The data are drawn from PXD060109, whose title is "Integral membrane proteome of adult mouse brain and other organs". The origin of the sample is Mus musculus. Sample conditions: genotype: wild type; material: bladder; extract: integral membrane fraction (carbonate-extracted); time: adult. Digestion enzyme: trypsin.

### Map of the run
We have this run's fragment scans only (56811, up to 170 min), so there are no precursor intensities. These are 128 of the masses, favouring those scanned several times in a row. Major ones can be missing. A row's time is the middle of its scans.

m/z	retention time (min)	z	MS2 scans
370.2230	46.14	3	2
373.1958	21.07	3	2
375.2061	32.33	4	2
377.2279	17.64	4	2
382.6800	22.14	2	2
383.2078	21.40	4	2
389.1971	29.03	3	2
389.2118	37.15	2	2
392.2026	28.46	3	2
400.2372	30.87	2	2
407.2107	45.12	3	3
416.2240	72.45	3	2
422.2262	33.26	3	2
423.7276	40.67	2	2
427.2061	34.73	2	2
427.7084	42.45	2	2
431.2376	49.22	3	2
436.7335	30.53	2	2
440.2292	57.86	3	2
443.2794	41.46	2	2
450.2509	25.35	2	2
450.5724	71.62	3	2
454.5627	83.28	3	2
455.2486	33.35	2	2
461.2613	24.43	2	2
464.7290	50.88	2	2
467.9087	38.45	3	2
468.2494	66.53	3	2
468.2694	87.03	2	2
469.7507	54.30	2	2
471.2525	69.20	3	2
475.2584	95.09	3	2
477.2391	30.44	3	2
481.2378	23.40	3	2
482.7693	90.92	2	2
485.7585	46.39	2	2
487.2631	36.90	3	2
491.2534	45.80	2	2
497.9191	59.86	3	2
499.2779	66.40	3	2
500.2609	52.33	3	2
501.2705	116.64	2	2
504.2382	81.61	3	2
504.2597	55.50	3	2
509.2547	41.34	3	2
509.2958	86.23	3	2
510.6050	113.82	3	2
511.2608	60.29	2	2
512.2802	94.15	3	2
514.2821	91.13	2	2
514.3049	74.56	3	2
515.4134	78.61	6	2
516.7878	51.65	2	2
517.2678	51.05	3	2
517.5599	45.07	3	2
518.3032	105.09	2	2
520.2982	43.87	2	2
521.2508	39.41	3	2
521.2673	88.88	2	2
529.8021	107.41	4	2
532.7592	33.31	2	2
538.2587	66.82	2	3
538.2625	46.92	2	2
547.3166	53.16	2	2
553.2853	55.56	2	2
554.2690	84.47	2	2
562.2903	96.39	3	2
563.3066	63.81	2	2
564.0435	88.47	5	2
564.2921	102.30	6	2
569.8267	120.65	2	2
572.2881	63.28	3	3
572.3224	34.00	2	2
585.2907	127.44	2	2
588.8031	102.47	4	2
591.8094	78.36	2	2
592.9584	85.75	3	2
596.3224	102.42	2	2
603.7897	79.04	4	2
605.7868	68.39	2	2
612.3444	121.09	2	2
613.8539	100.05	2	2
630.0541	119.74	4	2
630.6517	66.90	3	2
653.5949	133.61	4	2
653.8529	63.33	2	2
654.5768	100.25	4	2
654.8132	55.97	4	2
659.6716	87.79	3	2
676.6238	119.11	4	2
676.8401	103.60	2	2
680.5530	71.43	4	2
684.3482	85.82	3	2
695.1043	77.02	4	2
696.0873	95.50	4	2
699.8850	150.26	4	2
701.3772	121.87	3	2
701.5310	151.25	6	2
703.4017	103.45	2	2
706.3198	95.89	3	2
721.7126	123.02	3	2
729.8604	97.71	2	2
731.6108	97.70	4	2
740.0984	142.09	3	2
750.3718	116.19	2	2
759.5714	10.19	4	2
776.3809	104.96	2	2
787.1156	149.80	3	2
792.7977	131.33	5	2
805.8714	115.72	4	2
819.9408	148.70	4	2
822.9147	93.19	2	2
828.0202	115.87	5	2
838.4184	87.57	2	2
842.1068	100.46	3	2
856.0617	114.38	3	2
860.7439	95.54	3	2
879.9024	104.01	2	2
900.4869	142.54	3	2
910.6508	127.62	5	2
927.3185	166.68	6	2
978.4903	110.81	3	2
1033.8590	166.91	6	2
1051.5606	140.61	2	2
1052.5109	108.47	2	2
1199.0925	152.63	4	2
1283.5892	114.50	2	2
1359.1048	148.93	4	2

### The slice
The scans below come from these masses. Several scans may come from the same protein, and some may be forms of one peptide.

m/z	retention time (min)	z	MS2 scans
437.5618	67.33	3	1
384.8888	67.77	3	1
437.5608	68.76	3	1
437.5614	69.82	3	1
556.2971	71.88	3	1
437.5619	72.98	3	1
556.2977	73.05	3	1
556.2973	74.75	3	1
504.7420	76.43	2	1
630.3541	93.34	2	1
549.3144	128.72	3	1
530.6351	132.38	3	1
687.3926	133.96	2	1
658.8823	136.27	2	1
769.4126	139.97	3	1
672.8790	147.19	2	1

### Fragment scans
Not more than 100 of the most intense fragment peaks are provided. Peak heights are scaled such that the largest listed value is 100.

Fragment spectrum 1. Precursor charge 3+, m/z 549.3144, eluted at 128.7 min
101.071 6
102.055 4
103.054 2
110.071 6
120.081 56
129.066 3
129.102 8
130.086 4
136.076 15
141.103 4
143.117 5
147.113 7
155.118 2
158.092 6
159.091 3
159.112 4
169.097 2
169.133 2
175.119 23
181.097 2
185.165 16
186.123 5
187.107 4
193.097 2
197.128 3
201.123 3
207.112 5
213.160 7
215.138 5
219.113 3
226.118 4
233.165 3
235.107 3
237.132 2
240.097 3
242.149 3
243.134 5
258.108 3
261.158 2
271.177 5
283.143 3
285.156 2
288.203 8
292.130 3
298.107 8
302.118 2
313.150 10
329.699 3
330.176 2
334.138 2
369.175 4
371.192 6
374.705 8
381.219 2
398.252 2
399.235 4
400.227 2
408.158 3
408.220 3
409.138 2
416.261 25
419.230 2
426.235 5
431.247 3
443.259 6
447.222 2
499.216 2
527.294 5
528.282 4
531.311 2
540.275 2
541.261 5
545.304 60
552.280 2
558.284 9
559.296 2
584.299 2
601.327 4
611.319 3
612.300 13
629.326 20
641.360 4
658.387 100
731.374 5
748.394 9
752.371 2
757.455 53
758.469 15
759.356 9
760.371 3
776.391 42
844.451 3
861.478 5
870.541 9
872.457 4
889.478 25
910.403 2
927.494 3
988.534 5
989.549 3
Annotation: 101.071 [imm(Q)], 102.055 [imm(E)], 120.081 [imm(F)], 158.092 [y1-NH3], 175.119 [y1], 185.165 [internal LV-CO], 186.123 [internal GK], 213.160 [internal LV], 215.138 [internal LE-CO], 219.113 [internal AF], 233.165 [internal FL-CO], 240.097 [internal EQ-H2O], 242.149 [internal QL], 243.134 [internal LE], 258.108 [internal EQ], 261.158 [internal FL], 271.177 [y2-NH3], 288.203 [y2], 313.150 [b3-NH3], 329.699 [y5++], 330.176 [b3], 334.138 [internal DAF], 371.192 [internal LEQ], 398.252 [y3-H2O], 399.235 [y3-NH3], 416.261 [y3], 426.235 [b4-NH3], 443.259 [b4], 447.222 [internal LDAF], 527.294 [y4-H2O], 528.282 [y4-NH3], 540.275 [b5-H2O], 541.261 [b5-NH3], 545.304 [y4], 558.284 [b5], 601.327 [a6], 611.319 [b6-H2O], 612.300 [b6-NH3], 629.326 [b6], 641.360 [y5-NH3], 658.387 [y5], 748.394 [a7], 757.455 [y6], 776.391 [b7], 861.478 [a8], 870.541 [y7], 872.457 [b8-NH3], 889.478 [b8]
Putative IDs:
* (+57.02)-SGKLDAFLVLEQLR, possible, 60%
* SGK(+57.02)LDAFLVLEQLR, unlikely, 10%
These differ only in where the modification sits.
Source protein: Myosin-11 (Myh11, O08638), if the peptide is right

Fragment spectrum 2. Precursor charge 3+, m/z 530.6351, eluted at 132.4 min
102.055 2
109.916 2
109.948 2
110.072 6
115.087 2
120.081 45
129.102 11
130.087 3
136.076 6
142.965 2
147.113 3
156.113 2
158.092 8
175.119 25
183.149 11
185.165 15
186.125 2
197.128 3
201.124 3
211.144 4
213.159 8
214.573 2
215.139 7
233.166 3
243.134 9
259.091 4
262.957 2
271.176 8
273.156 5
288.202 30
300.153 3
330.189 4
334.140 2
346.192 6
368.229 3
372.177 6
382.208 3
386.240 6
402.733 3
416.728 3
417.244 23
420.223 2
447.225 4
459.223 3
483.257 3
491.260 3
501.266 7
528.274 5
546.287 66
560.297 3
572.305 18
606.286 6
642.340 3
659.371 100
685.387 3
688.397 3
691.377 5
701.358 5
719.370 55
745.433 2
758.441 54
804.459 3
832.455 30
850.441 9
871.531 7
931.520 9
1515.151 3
Annotation: 102.055 [imm(E)], 120.081 [imm(F)], 158.092 [y1-NH3], 175.119 [y1], 185.165 [internal LV-CO], 186.125 [internal GK], 213.159 [internal LV], 215.139 [internal LE-CO], 243.134 [internal LE], 259.091 [internal EQ(+0.98)], 271.176 [y2-NH3], 273.156 [b3], 288.202 [y2], 300.153 [internal LDA], 330.189 [y5++], 334.140 [internal DAF], 368.229 [b4-H2O], 372.177 [internal LEQ(+0.98)], 386.240 [b4], 416.728 [b8++], 417.244 [y3], 447.225 [internal LDAF], 483.257 [b5-H2O], 501.266 [b5], 528.274 [y4-H2O], 546.287 [y4], 572.305 [b6], 642.340 [y5-NH3], 659.371 [y5], 691.377 [a7], 701.358 [b7-H2O], 719.370 [b7], 758.441 [y6], 804.459 [a8], 832.455 [b8], 871.531 [y7], 931.520 [b9]
Putative IDs:
* SGKLDAFLVLEQ(+0.98)LR, confident, 99%
Source protein: Myosin-11 (Myh11, O08638)

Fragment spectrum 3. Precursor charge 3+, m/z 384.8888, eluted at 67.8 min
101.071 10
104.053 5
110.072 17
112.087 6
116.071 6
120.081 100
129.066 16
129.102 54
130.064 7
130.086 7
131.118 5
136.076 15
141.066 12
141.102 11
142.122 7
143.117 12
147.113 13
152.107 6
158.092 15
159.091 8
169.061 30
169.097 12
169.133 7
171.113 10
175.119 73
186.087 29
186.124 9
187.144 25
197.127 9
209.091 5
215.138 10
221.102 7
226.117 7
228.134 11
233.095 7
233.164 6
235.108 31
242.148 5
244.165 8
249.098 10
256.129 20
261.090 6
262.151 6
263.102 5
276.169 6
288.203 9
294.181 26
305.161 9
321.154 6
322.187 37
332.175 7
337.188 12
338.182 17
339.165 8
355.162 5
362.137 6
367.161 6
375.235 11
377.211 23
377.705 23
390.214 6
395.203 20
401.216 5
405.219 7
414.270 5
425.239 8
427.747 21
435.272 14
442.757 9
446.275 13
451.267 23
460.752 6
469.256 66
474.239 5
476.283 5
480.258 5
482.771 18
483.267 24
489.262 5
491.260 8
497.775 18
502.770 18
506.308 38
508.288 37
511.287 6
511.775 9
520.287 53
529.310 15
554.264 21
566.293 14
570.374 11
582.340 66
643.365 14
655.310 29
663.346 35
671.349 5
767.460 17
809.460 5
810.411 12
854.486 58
Annotation: 101.071 [imm(Q)], 112.087 [imm(R-NH3)], 120.081 [imm(F)], 143.117 [a2], 158.092 [y1-NH3], 171.113 [b2], 175.119 [y1], 305.161 [y2-NH3], 322.187 [y2], 401.216 [internal QSK(+57.02)], 427.747 [y6++], 446.275 [internal K(+57.02)IF], 469.256 [y3], 482.771 [y7-H2O++], 483.267 [y7-NH3++], 511.287 [y8-H2O++], 511.775 [y8-NH3++], 520.287 [y8++], 582.340 [y4], 767.460 [y5], 854.486 [y6]
Putative IDs:
* IGQSK(+57.02)IFFR, probable, 90%
Source protein: Myosin-11 (Myh11, O08638) (or a close relative)

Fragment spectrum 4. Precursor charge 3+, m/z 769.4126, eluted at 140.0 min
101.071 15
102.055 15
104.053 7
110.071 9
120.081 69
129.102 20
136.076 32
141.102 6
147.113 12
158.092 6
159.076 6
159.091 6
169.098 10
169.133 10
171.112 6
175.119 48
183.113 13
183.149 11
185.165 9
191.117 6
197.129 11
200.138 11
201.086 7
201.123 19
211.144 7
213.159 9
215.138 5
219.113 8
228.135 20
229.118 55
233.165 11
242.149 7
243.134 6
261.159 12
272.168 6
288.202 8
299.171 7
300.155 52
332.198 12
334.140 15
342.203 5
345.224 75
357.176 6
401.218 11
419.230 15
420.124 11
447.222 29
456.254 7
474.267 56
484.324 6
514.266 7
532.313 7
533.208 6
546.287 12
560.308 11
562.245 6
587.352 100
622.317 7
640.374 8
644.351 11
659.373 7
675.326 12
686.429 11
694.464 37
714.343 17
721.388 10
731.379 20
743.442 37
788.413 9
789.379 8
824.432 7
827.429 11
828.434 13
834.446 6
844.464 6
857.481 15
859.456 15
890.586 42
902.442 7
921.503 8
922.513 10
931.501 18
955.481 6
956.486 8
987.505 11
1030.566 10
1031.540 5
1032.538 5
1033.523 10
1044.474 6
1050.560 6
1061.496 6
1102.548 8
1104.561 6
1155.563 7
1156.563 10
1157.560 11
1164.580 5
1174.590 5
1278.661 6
Annotation: 101.071 [imm(Q)], 102.055 [imm(E)], 120.081 [imm(F)], 158.092 [y1-NH3], 171.112 [internal GI], 175.119 [y1], 185.165 [internal LV-CO], 191.117 [internal AF-CO], 201.123 [a2], 213.159 [internal LV], 215.138 [internal LE-CO], 219.113 [internal AF], 229.118 [b2], 233.165 [internal FL-CO], 242.149 [internal QL], 243.134 [internal LE], 261.159 [internal FL], 288.202 [y2], 300.155 [b3], 332.198 [internal AFL], 334.140 [internal DAF], 342.203 [internal VLE], 345.224 [y3], 419.230 [a4], 447.222 [b4], 456.254 [y4-H2O], 474.267 [y4], 532.313 [a5], 560.308 [b5], 587.352 [y5], 659.373 [b6], 743.442 [y7], 824.432 [y14++], 857.481 [y8], 921.503 [y16-H2O++], 1164.580 [y10]
Putative IDs:
* LDAFLVLEQLRC(+47.98)NGVLEGIR, probable, 85%
Source protein: Myosin-11 (Myh11, O08638)

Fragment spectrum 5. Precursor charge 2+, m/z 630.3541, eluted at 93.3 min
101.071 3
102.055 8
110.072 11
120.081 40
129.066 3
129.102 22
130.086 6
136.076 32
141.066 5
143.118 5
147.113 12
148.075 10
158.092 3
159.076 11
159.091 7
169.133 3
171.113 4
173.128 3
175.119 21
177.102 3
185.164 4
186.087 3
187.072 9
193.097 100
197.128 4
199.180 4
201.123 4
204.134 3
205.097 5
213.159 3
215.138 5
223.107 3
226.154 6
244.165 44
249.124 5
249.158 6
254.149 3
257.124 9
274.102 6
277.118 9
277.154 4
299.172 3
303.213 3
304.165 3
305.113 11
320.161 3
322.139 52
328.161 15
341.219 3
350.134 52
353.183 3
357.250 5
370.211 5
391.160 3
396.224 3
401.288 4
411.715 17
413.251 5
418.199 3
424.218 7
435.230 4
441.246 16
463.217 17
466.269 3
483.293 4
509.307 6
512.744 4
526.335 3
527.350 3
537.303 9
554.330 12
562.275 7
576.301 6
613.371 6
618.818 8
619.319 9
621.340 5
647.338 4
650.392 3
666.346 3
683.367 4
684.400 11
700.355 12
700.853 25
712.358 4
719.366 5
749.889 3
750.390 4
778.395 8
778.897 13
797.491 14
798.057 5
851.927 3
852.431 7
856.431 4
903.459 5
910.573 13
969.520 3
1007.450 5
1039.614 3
Annotation: 102.055 [imm(E)], 129.102 [y1-H2O], 130.086 [y1-NH3], 136.076 [imm(Y)], 147.113 [y1], 158.092 [internal AN-CO], 186.087 [internal AN], 193.097 [a1], 226.154 [y2-H2O], 244.165 [y2], 257.124 [internal AAN], 299.172 [internal NAI], 322.139 [a2], 328.161 [internal AANA], 350.134 [b2], 357.250 [y3], 370.211 [internal LAAN], 396.224 [internal NAIP], 463.217 [b3], 576.301 [b4], 613.371 [y6], 647.338 [b5], 684.400 [y7], 797.491 [y8], 903.459 [b8], 910.573 [y9], 1039.614 [y10]
Putative IDs:
* (+57.02)-YEILAANAIPK, likely, 80%
Source protein: Myosin-11 (Myh11, O08638), if the peptide is right

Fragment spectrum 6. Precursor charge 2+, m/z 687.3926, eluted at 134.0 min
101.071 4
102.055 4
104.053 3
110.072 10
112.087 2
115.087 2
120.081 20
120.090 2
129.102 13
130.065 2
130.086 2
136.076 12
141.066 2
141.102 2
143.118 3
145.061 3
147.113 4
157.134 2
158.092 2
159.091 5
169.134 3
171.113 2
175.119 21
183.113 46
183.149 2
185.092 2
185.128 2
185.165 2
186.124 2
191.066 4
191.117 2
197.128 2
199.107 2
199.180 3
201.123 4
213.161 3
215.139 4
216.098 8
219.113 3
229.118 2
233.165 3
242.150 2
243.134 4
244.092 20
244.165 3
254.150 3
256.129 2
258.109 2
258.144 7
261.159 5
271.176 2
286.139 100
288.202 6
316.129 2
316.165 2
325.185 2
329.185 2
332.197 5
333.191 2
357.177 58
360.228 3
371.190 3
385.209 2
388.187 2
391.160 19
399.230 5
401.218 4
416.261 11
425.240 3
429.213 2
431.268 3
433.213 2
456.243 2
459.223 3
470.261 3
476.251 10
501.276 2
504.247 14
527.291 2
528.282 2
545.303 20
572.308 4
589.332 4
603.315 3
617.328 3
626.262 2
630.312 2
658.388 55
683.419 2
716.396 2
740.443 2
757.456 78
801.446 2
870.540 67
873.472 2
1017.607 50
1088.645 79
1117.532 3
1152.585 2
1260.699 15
Annotation: 101.071 [imm(Q)], 102.055 [imm(E)], 112.087 [imm(R-NH3)], 120.081 [imm(F)], 158.092 [y1-NH3], 175.119 [y1], 185.165 [internal LV-CO], 191.117 [internal AF-CO], 213.161 [internal LV], 215.139 [internal LE-CO], 216.098 [internal D(+57.02)A-CO], 219.113 [internal AF], 233.165 [internal FL-CO], 242.150 [internal QL], 243.134 [internal LE], 244.092 [internal D(+57.02)A], 258.109 [internal EQ], 258.144 [a2], 261.159 [internal FL], 271.176 [y2-NH3], 286.139 [b2], 288.202 [y2], 329.185 [a3], 332.197 [internal AFL], 357.177 [b3], 360.228 [internal FLV], 371.190 [internal LEQ], 391.160 [internal D(+57.02)AF], 416.261 [y3], 431.268 [internal AFLV], 470.261 [internal VLEQ], 476.251 [a4], 504.247 [b4], 527.291 [y4-H2O], 528.282 [y4-NH3], 545.303 [y4], 589.332 [a5], 617.328 [b5], 658.388 [y5], 716.396 [b6], 757.456 [y6], 870.540 [y7], 1017.607 [y8], 1088.645 [y9], 1260.699 [y10]
Putative IDs:
* LD(+57.02)AFLVLEQLR, possible, 55%
* (+57.02)-LDAFLVLEQLR, unlikely, 35%
These differ only in where the modification sits.
Source protein: Myosin-11 (Myh11, O08638)

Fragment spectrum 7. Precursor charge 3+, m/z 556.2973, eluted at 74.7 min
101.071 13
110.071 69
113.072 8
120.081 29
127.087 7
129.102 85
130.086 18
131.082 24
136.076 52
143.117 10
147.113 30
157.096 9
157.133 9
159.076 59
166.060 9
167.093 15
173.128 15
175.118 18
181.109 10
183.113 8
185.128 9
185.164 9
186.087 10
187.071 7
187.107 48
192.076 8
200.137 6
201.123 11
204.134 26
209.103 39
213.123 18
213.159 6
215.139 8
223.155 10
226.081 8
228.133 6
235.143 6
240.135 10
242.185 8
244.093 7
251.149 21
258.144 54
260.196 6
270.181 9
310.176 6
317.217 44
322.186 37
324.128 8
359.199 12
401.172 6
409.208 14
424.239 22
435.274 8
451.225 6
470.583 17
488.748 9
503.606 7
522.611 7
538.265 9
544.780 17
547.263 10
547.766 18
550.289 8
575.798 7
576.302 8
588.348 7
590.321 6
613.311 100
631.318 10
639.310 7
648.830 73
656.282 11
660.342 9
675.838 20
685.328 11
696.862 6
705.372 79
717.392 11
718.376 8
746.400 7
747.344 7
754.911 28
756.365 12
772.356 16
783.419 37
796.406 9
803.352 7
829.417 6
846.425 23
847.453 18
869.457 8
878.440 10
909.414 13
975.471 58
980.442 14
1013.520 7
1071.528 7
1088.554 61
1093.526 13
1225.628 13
Annotation: 110.071 [imm(H)], 129.102 [y1-H2O], 130.086 [y1-NH3], 131.082 [a2], 147.113 [y1], 157.096 [internal GV], 157.133 [internal LA-CO], 159.076 [b2], 181.109 [internal AH-CO], 185.128 [internal LA], 185.164 [internal VL-CO], 209.103 [internal AH], 213.159 [internal VL], 223.155 [internal HL-CO], 240.135 [b3-H2O], 242.185 [y2-H2O], 251.149 [internal HL], 258.144 [b3], 260.196 [y2], 270.181 [internal GVL], 322.186 [internal LAH], 359.199 [y5++], 435.274 [internal LAHL], 470.583 [y11+++], 503.606 [y12+++], 522.611 [y13+++], 544.780 [y8++], 550.289 [prec-H2O+++], 588.348 [y4], 613.311 [y9++], 648.830 [y10++], 696.862 [y11-NH3++], 705.372 [y11++], 717.392 [y5], 746.400 [y12-NH3++], 754.911 [y12++], 783.419 [y13++], 829.417 [y6-NH3], 846.425 [y6], 975.471 [y7], 1071.528 [y8-NH3], 1088.554 [y8], 1225.628 [y9]
Putative IDs:
* TGVLAHLEEERD(+57.02)LK, possible, 50%
* TGVLAHLEEE(+57.02)RDLK, unlikely, 5%
* TGVLAHLEEERDLK(+57.02), unlikely, 5%
These differ only in where the modification sits.
Source protein: Myosin-11 (Myh11, O08638), if the peptide is right

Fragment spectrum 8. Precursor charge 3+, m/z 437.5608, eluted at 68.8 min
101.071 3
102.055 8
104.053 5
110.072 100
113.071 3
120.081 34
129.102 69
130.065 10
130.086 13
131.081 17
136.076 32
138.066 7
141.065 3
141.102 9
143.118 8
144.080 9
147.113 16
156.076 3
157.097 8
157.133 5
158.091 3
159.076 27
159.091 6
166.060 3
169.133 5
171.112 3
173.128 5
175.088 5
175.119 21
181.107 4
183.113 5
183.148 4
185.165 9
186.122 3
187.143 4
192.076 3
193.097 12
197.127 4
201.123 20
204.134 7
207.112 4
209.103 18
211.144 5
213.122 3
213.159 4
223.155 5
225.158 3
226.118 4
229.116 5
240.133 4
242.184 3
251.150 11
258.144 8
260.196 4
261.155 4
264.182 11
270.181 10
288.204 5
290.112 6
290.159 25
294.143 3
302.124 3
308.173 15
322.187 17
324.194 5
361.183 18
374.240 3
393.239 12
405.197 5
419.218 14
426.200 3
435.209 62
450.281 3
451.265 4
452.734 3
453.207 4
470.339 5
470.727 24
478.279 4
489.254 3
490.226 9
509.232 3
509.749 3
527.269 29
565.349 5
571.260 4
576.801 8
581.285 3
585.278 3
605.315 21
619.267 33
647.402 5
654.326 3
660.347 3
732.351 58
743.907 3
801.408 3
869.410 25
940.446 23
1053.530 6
Annotation: 102.055 [imm(E)], 110.072 [imm(H)], 129.102 [internal GV-CO], 131.081 [a2], 141.065 [b2-H2O], 157.097 [internal GV], 158.091 [y1-NH3], 159.076 [b2], 175.119 [y1], 181.107 [internal AH-CO], 185.165 [internal VL-CO], 209.103 [internal AH], 213.159 [internal VL], 223.155 [internal HL-CO], 240.133 [b3-H2O], 251.150 [internal HL], 258.144 [b3], 270.181 [internal GVL], 322.187 [internal LAH], 361.183 [y2], 426.200 [y6-H2O++], 435.209 [y6++], 470.727 [y7++], 490.226 [y3], 509.232 [internal HLEE], 527.269 [y8++], 576.801 [y9++], 605.315 [y10++], 619.267 [y4], 732.351 [y5], 869.410 [y6], 940.446 [y7], 1053.530 [y8]
Putative IDs:
* TGVLAHLEEE(+57.02)R, probable, 85%
Source protein: Myosin-11 (Myh11, O08638)

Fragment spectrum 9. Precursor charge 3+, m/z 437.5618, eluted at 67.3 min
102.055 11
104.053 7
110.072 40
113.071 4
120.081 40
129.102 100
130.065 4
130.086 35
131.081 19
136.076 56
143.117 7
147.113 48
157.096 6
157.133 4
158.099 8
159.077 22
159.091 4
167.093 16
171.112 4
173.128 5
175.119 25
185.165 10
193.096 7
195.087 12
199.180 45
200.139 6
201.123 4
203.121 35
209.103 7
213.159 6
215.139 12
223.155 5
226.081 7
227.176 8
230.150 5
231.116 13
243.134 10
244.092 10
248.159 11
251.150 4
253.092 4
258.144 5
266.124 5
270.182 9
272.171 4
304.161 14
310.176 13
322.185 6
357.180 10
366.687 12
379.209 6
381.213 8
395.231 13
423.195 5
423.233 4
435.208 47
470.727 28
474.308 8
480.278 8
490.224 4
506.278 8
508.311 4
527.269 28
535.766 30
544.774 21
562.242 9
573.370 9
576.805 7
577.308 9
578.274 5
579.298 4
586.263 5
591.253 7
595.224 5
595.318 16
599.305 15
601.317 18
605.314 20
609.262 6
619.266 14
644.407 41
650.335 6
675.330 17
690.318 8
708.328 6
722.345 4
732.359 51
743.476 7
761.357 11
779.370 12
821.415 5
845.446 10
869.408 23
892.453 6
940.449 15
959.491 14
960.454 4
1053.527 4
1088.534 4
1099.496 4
The same precursor as scan 8. A modification may sit on another residue here, which would move the fragments between the two sites. The peaks in common include that scan's y6, y6++, y7, y7++, y8, y8++, y9++ and y10++.
Annotation: 102.055 [imm(E)], 110.072 [imm(H)], 131.081 [a2], 159.077 [b2], 175.119 [y1], 230.150 [a3], 258.144 [b3], 270.182 [internal GVL], 304.161 [y2], 322.185 [internal LAH], 435.208 [y6++], 470.727 [y7++], 490.224 [y3], 527.269 [y8++], 576.805 [y9++], 577.308 [y9++ isotope], 605.314 [y10++], 619.266 [y4], 732.359 [y5], 869.408 [y6], 940.449 [y7], 1053.527 [y8]
Putative IDs:
* TGVLAHLEE(+57.02)ER, likely, 70%
Source protein: Myosin-11 (Myh11, O08638), if the peptide is right

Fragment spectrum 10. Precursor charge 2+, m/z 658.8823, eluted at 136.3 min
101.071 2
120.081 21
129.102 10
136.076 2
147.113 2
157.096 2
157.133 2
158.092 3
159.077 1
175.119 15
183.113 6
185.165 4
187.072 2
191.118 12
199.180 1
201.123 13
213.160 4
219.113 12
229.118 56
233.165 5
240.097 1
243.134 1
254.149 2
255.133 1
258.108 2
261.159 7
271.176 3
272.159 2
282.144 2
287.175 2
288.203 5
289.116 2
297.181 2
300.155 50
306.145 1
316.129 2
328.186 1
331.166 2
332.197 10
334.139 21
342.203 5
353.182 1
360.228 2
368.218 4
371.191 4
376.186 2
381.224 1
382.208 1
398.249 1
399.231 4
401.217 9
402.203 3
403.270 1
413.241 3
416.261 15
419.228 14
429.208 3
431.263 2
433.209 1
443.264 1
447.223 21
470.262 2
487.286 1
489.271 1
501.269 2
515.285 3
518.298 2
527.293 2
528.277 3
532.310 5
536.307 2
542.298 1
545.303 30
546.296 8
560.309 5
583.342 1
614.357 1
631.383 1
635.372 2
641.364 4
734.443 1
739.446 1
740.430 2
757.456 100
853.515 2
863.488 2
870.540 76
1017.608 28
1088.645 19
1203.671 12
Compared with scan 4, this peptide measures about 989.47 Da lighter. Shared peaks include scan 4's b2, b3, b4, b5, y1 and y2.
Annotation: 101.071 [imm(Q)], 120.081 [imm(F)], 158.092 [y1-NH3], 159.077 [internal DA-CO], 175.119 [y1], 185.165 [internal LV-CO], 187.072 [internal DA], 191.118 [internal AF-CO], 201.123 [a2], 213.160 [internal LV], 219.113 [internal AF], 229.118 [b2], 233.165 [internal FL-CO], 240.097 [internal EQ-H2O], 243.134 [internal LE], 258.108 [internal EQ], 261.159 [internal FL], 271.176 [y2-NH3], 272.159 [a3], 282.144 [b3-H2O], 288.203 [y2], 300.155 [b3], 332.197 [internal AFL], 334.139 [internal DAF], 342.203 [internal VLE], 353.182 [internal LEQ-H2O], 360.228 [internal FLV], 371.191 [internal LEQ], 398.249 [y3-H2O], 399.231 [y3-NH3], 416.261 [y3], 419.228 [a4], 429.208 [b4-H2O], 431.263 [internal AFLV], 447.223 [b4], 470.262 [internal VLEQ], 527.293 [y4-H2O], 528.277 [y4-NH3], 532.310 [a5], 536.307 [y9-NH3++], 542.298 [b5-H2O], 545.303 [y4], 560.309 [b5], 641.364 [b6-H2O], 739.446 [y6-H2O], 740.430 [y6-NH3], 757.456 [y6], 853.515 [y7-NH3], 870.540 [y7], 1017.608 [y8], 1088.645 [y9], 1203.671 [y10]
Putative IDs:
* LDAFLVLEQLR, confident, 99%
Source protein: Myosin-11 (Myh11, O08638)

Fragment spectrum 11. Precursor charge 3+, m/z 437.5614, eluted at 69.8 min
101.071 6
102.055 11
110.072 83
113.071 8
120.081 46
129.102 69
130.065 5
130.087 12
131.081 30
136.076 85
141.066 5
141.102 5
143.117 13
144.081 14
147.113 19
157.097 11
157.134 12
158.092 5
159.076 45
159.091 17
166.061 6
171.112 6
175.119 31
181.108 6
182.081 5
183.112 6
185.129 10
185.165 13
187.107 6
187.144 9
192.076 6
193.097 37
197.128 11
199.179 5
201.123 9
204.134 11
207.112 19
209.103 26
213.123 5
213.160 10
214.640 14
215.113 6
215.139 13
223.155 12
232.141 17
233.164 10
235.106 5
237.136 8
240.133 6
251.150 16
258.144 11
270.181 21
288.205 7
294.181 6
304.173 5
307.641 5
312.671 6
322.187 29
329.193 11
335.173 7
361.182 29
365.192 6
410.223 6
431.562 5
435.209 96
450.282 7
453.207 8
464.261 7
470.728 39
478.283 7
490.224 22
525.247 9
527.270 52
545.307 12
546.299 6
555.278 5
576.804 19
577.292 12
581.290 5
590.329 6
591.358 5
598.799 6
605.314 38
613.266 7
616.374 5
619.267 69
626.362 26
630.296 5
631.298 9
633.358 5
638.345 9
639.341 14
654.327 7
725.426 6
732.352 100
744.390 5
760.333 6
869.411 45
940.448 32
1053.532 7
The same precursor as scan 8. Shared peaks include that scan's y6, y6++, y7, y7++, y8, y8++, y9++ and y10++.
Annotation: 102.055 [imm(E)], 110.072 [imm(H)], 129.102 [internal GV-CO], 131.081 [a2], 141.066 [b2-H2O], 157.097 [internal GV], 157.134 [internal LA-CO], 158.092 [y1-NH3], 159.076 [b2], 175.119 [y1], 181.108 [internal AH-CO], 185.129 [internal LA], 185.165 [internal VL-CO], 209.103 [internal AH], 213.160 [internal VL], 223.155 [internal HL-CO], 240.133 [b3-H2O], 251.150 [internal HL], 258.144 [b3], 270.181 [internal GVL], 322.187 [internal LAH], 361.182 [y2], 431.562 [prec-H2O+++], 435.209 [y6++], 470.728 [y7++], 490.224 [y3], 527.270 [y8++], 576.804 [y9++], 605.314 [y10++], 619.267 [y4], 732.352 [y5], 869.411 [y6], 940.448 [y7], 1053.532 [y8]
Putative IDs:
* TGVLAHLEEE(+57.02)R, likely, 70%
Source protein: Myosin-11 (Myh11, O08638), if the peptide is right

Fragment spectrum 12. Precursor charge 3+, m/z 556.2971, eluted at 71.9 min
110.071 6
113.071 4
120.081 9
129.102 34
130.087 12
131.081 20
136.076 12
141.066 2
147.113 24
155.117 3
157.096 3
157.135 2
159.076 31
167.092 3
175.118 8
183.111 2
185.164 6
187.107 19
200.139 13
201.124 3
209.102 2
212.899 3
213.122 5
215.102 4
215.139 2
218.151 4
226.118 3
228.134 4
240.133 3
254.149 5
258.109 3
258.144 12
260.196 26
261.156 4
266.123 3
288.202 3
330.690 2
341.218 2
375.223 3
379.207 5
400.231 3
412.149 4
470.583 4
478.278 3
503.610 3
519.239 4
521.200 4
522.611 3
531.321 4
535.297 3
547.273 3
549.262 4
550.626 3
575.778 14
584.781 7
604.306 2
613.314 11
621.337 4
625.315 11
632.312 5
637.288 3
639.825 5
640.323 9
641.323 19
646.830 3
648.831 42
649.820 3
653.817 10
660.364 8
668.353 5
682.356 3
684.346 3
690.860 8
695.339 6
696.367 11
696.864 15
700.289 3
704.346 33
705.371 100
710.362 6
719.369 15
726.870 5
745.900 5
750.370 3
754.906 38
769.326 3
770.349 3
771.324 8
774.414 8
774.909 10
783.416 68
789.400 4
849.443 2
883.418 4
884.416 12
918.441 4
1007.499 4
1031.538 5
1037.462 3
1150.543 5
Relative to scan 8, this peptide measures about 356.21 Da heavier. Shared peaks include that scan's b2 and b3. Moved by the same mass, divided by the ion's charge: scan 8's y1 to 531.321 (y4 here), y6++ to 613.314 (y9++ here), y7++ to 648.831 (y10++ here), y8++ to 705.371 (y11++ here), y9++ to 754.906 (y12++ here).
Annotation: 110.071 [imm(H)], 129.102 [y1-H2O], 130.087 [y1-NH3], 131.081 [a2], 141.066 [b2-H2O], 147.113 [y1], 157.096 [internal GV], 159.076 [b2], 240.133 [b3-H2O], 258.144 [b3], 260.196 [y2], 266.123 [internal AH(+57.02)], 330.690 [y5++], 341.218 [internal GVLA], 375.223 [y3], 379.207 [internal LAH(+57.02)], 470.583 [y11+++], 478.278 [internal VLAH(+57.02)], 503.610 [y12+++], 522.611 [y13+++], 531.321 [y4], 550.626 [prec-NH3+++], 604.306 [y9-H2O++], 613.314 [y9++], 639.825 [y10-H2O++], 640.323 [y10-NH3++], 646.830 [b11++], 648.831 [y10++], 660.364 [y5], 695.339 [b12-H2O++], 696.367 [y11-H2O++], 696.864 [y11-NH3++], 704.346 [b12++], 705.371 [y11++], 745.900 [y12-H2O++], 754.906 [y12++], 774.414 [y13-H2O++], 774.909 [y13-NH3++], 783.416 [y13++], 789.400 [y6], 918.441 [y7], 1007.499 [b9], 1031.538 [y8]
Putative IDs:
* TGVLAH(+57.02)LEEERDLK, probable, 90%
Source protein: Myosin-11 (Myh11, O08638)

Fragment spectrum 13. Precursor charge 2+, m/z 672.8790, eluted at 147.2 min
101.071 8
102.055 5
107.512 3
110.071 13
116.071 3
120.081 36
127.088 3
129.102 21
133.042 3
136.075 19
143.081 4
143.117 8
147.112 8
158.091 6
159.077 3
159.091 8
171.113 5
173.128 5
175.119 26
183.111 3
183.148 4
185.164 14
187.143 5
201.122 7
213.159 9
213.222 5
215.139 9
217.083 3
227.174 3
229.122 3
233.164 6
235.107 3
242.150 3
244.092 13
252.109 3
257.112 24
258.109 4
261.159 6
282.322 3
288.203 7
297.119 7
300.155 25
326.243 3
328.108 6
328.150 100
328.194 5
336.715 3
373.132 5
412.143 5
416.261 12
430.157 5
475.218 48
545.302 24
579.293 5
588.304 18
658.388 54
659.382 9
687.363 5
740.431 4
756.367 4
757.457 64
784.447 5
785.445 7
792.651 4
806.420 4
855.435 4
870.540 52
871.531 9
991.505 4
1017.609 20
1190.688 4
Relative to scan 10, this peptide measures about 27.99 Da heavier. The peaks in common include scan 10's y1, y2, y3, y4, y6, y7 and y8. Shifted by that mass: that scan's b2 to 257.112, b3 to 328.150, b4 to 475.218, b5 to 588.304.
Annotation: 101.071 [imm(Q)], 102.055 [imm(E)], 120.081 [imm(F)], 158.091 [y1-NH3], 175.119 [y1], 185.164 [internal LV-CO], 213.159 [internal LV], 233.164 [internal FL-CO], 242.150 [internal QL], 257.112 [b2], 258.109 [internal EQ], 261.159 [internal FL], 288.203 [y2], 300.155 [a3], 326.243 [internal LVL], 328.150 [b3], 416.261 [y3], 475.218 [b4], 545.302 [y4], 588.304 [b5], 658.388 [y5], 740.431 [y6-NH3], 757.457 [y6], 870.540 [y7], 1017.609 [y8]
Putative IDs:
* (+27.99)-LDAFLVLEQLR, probable, 90%
Source protein: Myosin-11 (Myh11, O08638)

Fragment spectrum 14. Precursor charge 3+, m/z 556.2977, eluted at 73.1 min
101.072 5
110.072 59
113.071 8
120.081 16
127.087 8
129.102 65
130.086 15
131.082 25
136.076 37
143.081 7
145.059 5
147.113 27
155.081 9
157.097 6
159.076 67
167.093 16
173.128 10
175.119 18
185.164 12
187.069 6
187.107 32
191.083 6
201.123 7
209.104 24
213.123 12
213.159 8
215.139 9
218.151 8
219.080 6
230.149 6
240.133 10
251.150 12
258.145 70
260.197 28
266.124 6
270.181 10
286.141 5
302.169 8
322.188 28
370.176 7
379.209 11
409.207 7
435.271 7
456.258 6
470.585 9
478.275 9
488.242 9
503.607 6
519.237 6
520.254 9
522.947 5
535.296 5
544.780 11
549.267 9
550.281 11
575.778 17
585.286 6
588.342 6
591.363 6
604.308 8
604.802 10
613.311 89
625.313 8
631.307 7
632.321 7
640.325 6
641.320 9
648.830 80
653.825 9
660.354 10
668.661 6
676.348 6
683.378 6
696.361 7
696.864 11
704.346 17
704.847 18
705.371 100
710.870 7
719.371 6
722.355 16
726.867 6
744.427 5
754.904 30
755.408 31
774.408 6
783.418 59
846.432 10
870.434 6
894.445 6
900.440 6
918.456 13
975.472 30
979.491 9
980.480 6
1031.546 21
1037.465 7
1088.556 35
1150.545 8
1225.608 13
Annotation: 110.072 [imm(H)], 129.102 [y1-H2O], 130.086 [y1-NH3], 131.082 [a2], 147.113 [y1], 157.097 [internal GV], 159.076 [b2], 185.164 [internal VL-CO], 209.104 [internal AH], 213.159 [internal VL], 230.149 [a3], 240.133 [b3-H2O], 251.150 [internal HL], 258.145 [b3], 260.197 [y2], 270.181 [internal GVL], 286.141 [internal D(+57.02)L], 322.188 [internal LAH], 435.271 [internal LAHL], 470.585 [y11+++], 488.242 [y7++], 503.607 [y12+++], 544.780 [y8++], 588.342 [y4], 604.308 [y9-H2O++], 604.802 [y9-NH3++], 613.311 [y9++], 648.830 [y10++], 696.361 [y11-H2O++], 696.864 [y11-NH3++], 704.346 [b12++], 704.847 [b12++ isotope], 705.371 [y11++], 754.904 [y12++], 755.408 [y12++ isotope], 774.408 [y13-H2O++], 783.418 [y13++], 846.432 [y6], 975.472 [y7], 1088.556 [y8], 1225.608 [y9]
Putative IDs:
* TGVLAHLEEERD(+57.02)LK, possible, 50%
* TGVLAHLEE(+57.02)ERDLK, unlikely, 20%
* TGVLAHLEEE(+57.02)RDLK, unlikely, 5%
These differ only in where the modification sits.
Source protein: Myosin-11 (Myh11, O08638), if the peptide is right

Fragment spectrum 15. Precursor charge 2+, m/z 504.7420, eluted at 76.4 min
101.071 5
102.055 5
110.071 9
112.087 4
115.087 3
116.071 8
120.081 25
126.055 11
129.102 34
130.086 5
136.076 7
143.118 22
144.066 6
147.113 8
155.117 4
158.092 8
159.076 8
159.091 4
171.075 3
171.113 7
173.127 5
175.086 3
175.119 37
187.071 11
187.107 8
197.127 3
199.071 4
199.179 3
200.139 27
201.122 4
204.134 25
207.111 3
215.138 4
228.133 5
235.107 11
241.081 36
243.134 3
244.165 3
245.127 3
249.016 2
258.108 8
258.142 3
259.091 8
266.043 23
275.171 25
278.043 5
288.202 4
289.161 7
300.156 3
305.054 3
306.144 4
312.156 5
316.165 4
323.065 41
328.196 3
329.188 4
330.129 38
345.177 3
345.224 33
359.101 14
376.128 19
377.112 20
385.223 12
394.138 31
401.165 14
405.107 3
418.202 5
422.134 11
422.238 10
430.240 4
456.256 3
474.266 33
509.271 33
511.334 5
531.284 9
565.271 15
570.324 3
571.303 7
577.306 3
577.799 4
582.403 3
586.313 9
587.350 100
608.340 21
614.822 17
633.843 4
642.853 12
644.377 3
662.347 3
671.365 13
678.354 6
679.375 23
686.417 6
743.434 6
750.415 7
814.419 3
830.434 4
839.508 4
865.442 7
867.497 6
Relative to scan 4, this peptide measures about 1297.75 Da lighter. Shared peaks include scan 4's y1, y2, y3, y4, y5 and y7.
Annotation: 102.055 [imm(E)], 112.087 [imm(R-NH3)], 158.092 [y1-NH3], 175.119 [y1], 249.016 [b2-NH3], 266.043 [b2], 288.202 [y2], 300.156 [internal LEG], 305.054 [b3-H2O], 323.065 [b3], 328.196 [y3-NH3], 345.224 [y3], 394.138 [a4], 405.107 [b4-NH3], 422.134 [b4], 456.256 [y4-H2O], 474.266 [y4], 570.324 [y5-NH3], 587.350 [y5], 686.417 [y6], 743.434 [y7]
Putative IDs:
* C(+47.98)NGVLEGIR, probable, 85%
Source protein: Myosin-11 (Myh11, O08638) (or a close relative)

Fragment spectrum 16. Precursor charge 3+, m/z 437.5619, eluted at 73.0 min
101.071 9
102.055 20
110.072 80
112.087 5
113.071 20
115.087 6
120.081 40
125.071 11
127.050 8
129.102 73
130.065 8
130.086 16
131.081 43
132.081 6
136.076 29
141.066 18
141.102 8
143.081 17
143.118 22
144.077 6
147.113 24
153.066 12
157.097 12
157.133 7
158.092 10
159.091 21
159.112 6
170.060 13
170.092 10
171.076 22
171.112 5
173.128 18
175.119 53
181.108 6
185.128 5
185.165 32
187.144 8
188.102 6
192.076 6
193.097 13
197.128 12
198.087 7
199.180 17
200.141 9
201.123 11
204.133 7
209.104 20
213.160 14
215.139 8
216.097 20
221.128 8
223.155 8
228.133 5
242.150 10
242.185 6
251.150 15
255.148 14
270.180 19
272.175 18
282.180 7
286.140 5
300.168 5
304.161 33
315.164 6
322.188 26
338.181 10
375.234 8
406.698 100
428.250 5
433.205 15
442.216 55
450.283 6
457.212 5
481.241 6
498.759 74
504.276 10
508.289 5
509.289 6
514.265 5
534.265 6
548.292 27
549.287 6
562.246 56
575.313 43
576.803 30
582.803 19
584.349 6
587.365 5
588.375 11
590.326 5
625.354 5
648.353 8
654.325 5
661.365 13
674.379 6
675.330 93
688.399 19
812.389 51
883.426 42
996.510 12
Compared with scan 12, this peptide measures about 356.21 Da lighter. Moved by the same mass: scan 12's y4 to 175.119 (y1 here), y5 to 304.161 (y2 here), y6 to 433.205 (y3 here), y7 to 562.246 (y4 here), y8 to 675.330 (y5 here).
Annotation: 102.055 [imm(E)], 110.072 [imm(H)], 112.087 [imm(R-NH3)], 129.102 [internal GV-CO], 131.081 [a1], 157.097 [internal GV], 157.133 [internal LA-CO], 158.092 [y1-NH3], 175.119 [y1], 181.108 [internal AH-CO], 185.128 [internal LA], 185.165 [internal VL-CO], 188.102 [a2], 198.087 [b2-H2O], 209.104 [internal AH], 213.160 [internal VL], 216.097 [b2], 223.155 [internal HL-CO], 251.150 [internal HL], 270.180 [internal GVL], 304.161 [y2], 315.164 [b3], 322.188 [internal LAH], 406.698 [y6++], 428.250 [b4], 433.205 [y3], 442.216 [y7++], 498.759 [y8++], 548.292 [y9++], 562.246 [y4], 576.803 [y10++], 675.330 [y5], 812.389 [y6], 883.426 [y7], 996.510 [y8]
Putative IDs:
* (+57.02)-TGVLAHLEEER, probable, 85%
Source protein: Myosin-11 (Myh11, O08638)

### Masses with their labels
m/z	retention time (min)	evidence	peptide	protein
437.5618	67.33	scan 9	TGVLAHLEE(+57.02)ER (uncertain)	Myh11, if the peptide is right
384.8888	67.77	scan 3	IGQSK(+57.02)IFFR	Myh11 (or a close relative)
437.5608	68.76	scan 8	TGVLAHLEEE(+57.02)R	Myh11
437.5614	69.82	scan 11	TGVLAHLEEE(+57.02)R (uncertain)	Myh11, if the peptide is right
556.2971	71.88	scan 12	TGVLAH(+57.02)LEEERDLK	Myh11
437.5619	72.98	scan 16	(+57.02)-TGVLAHLEEER	Myh11
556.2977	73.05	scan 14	TGVLAHLEEERD(+57.02)LK (only a guess)	Myh11, if the peptide is right
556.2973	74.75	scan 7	TGVLAHLEEERD(+57.02)LK (only a guess)	Myh11, if the peptide is right
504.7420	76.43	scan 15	C(+47.98)NGVLEGIR	Myh11 (or a close relative)
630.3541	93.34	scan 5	(+57.02)-YEILAANAIPK (uncertain)	Myh11, if the peptide is right
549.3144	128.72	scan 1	(+57.02)-SGKLDAFLVLEQLR (uncertain)	Myh11, if the peptide is right
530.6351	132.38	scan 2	SGKLDAFLVLEQ(+0.98)LR	Myh11
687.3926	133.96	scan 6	LD(+57.02)AFLVLEQLR (site uncertain)	Myh11
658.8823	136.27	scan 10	LDAFLVLEQLR	Myh11
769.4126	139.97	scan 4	LDAFLVLEQLRC(+47.98)NGVLEGIR	Myh11
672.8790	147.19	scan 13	(+27.99)-LDAFLVLEQLR	Myh11

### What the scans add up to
- Scans 2, 3, 4, 6, 8, 10, 12, 13, 15 and 16: 7 peptides of Myosin-11 (Myh11, O08638). These scans cover residues 687-709 and 763-785 of its 1972 residues. 2 of the peptides could also come from a close relative. Scans 1, 5, 7, 9, 11 and 14 may belong here too.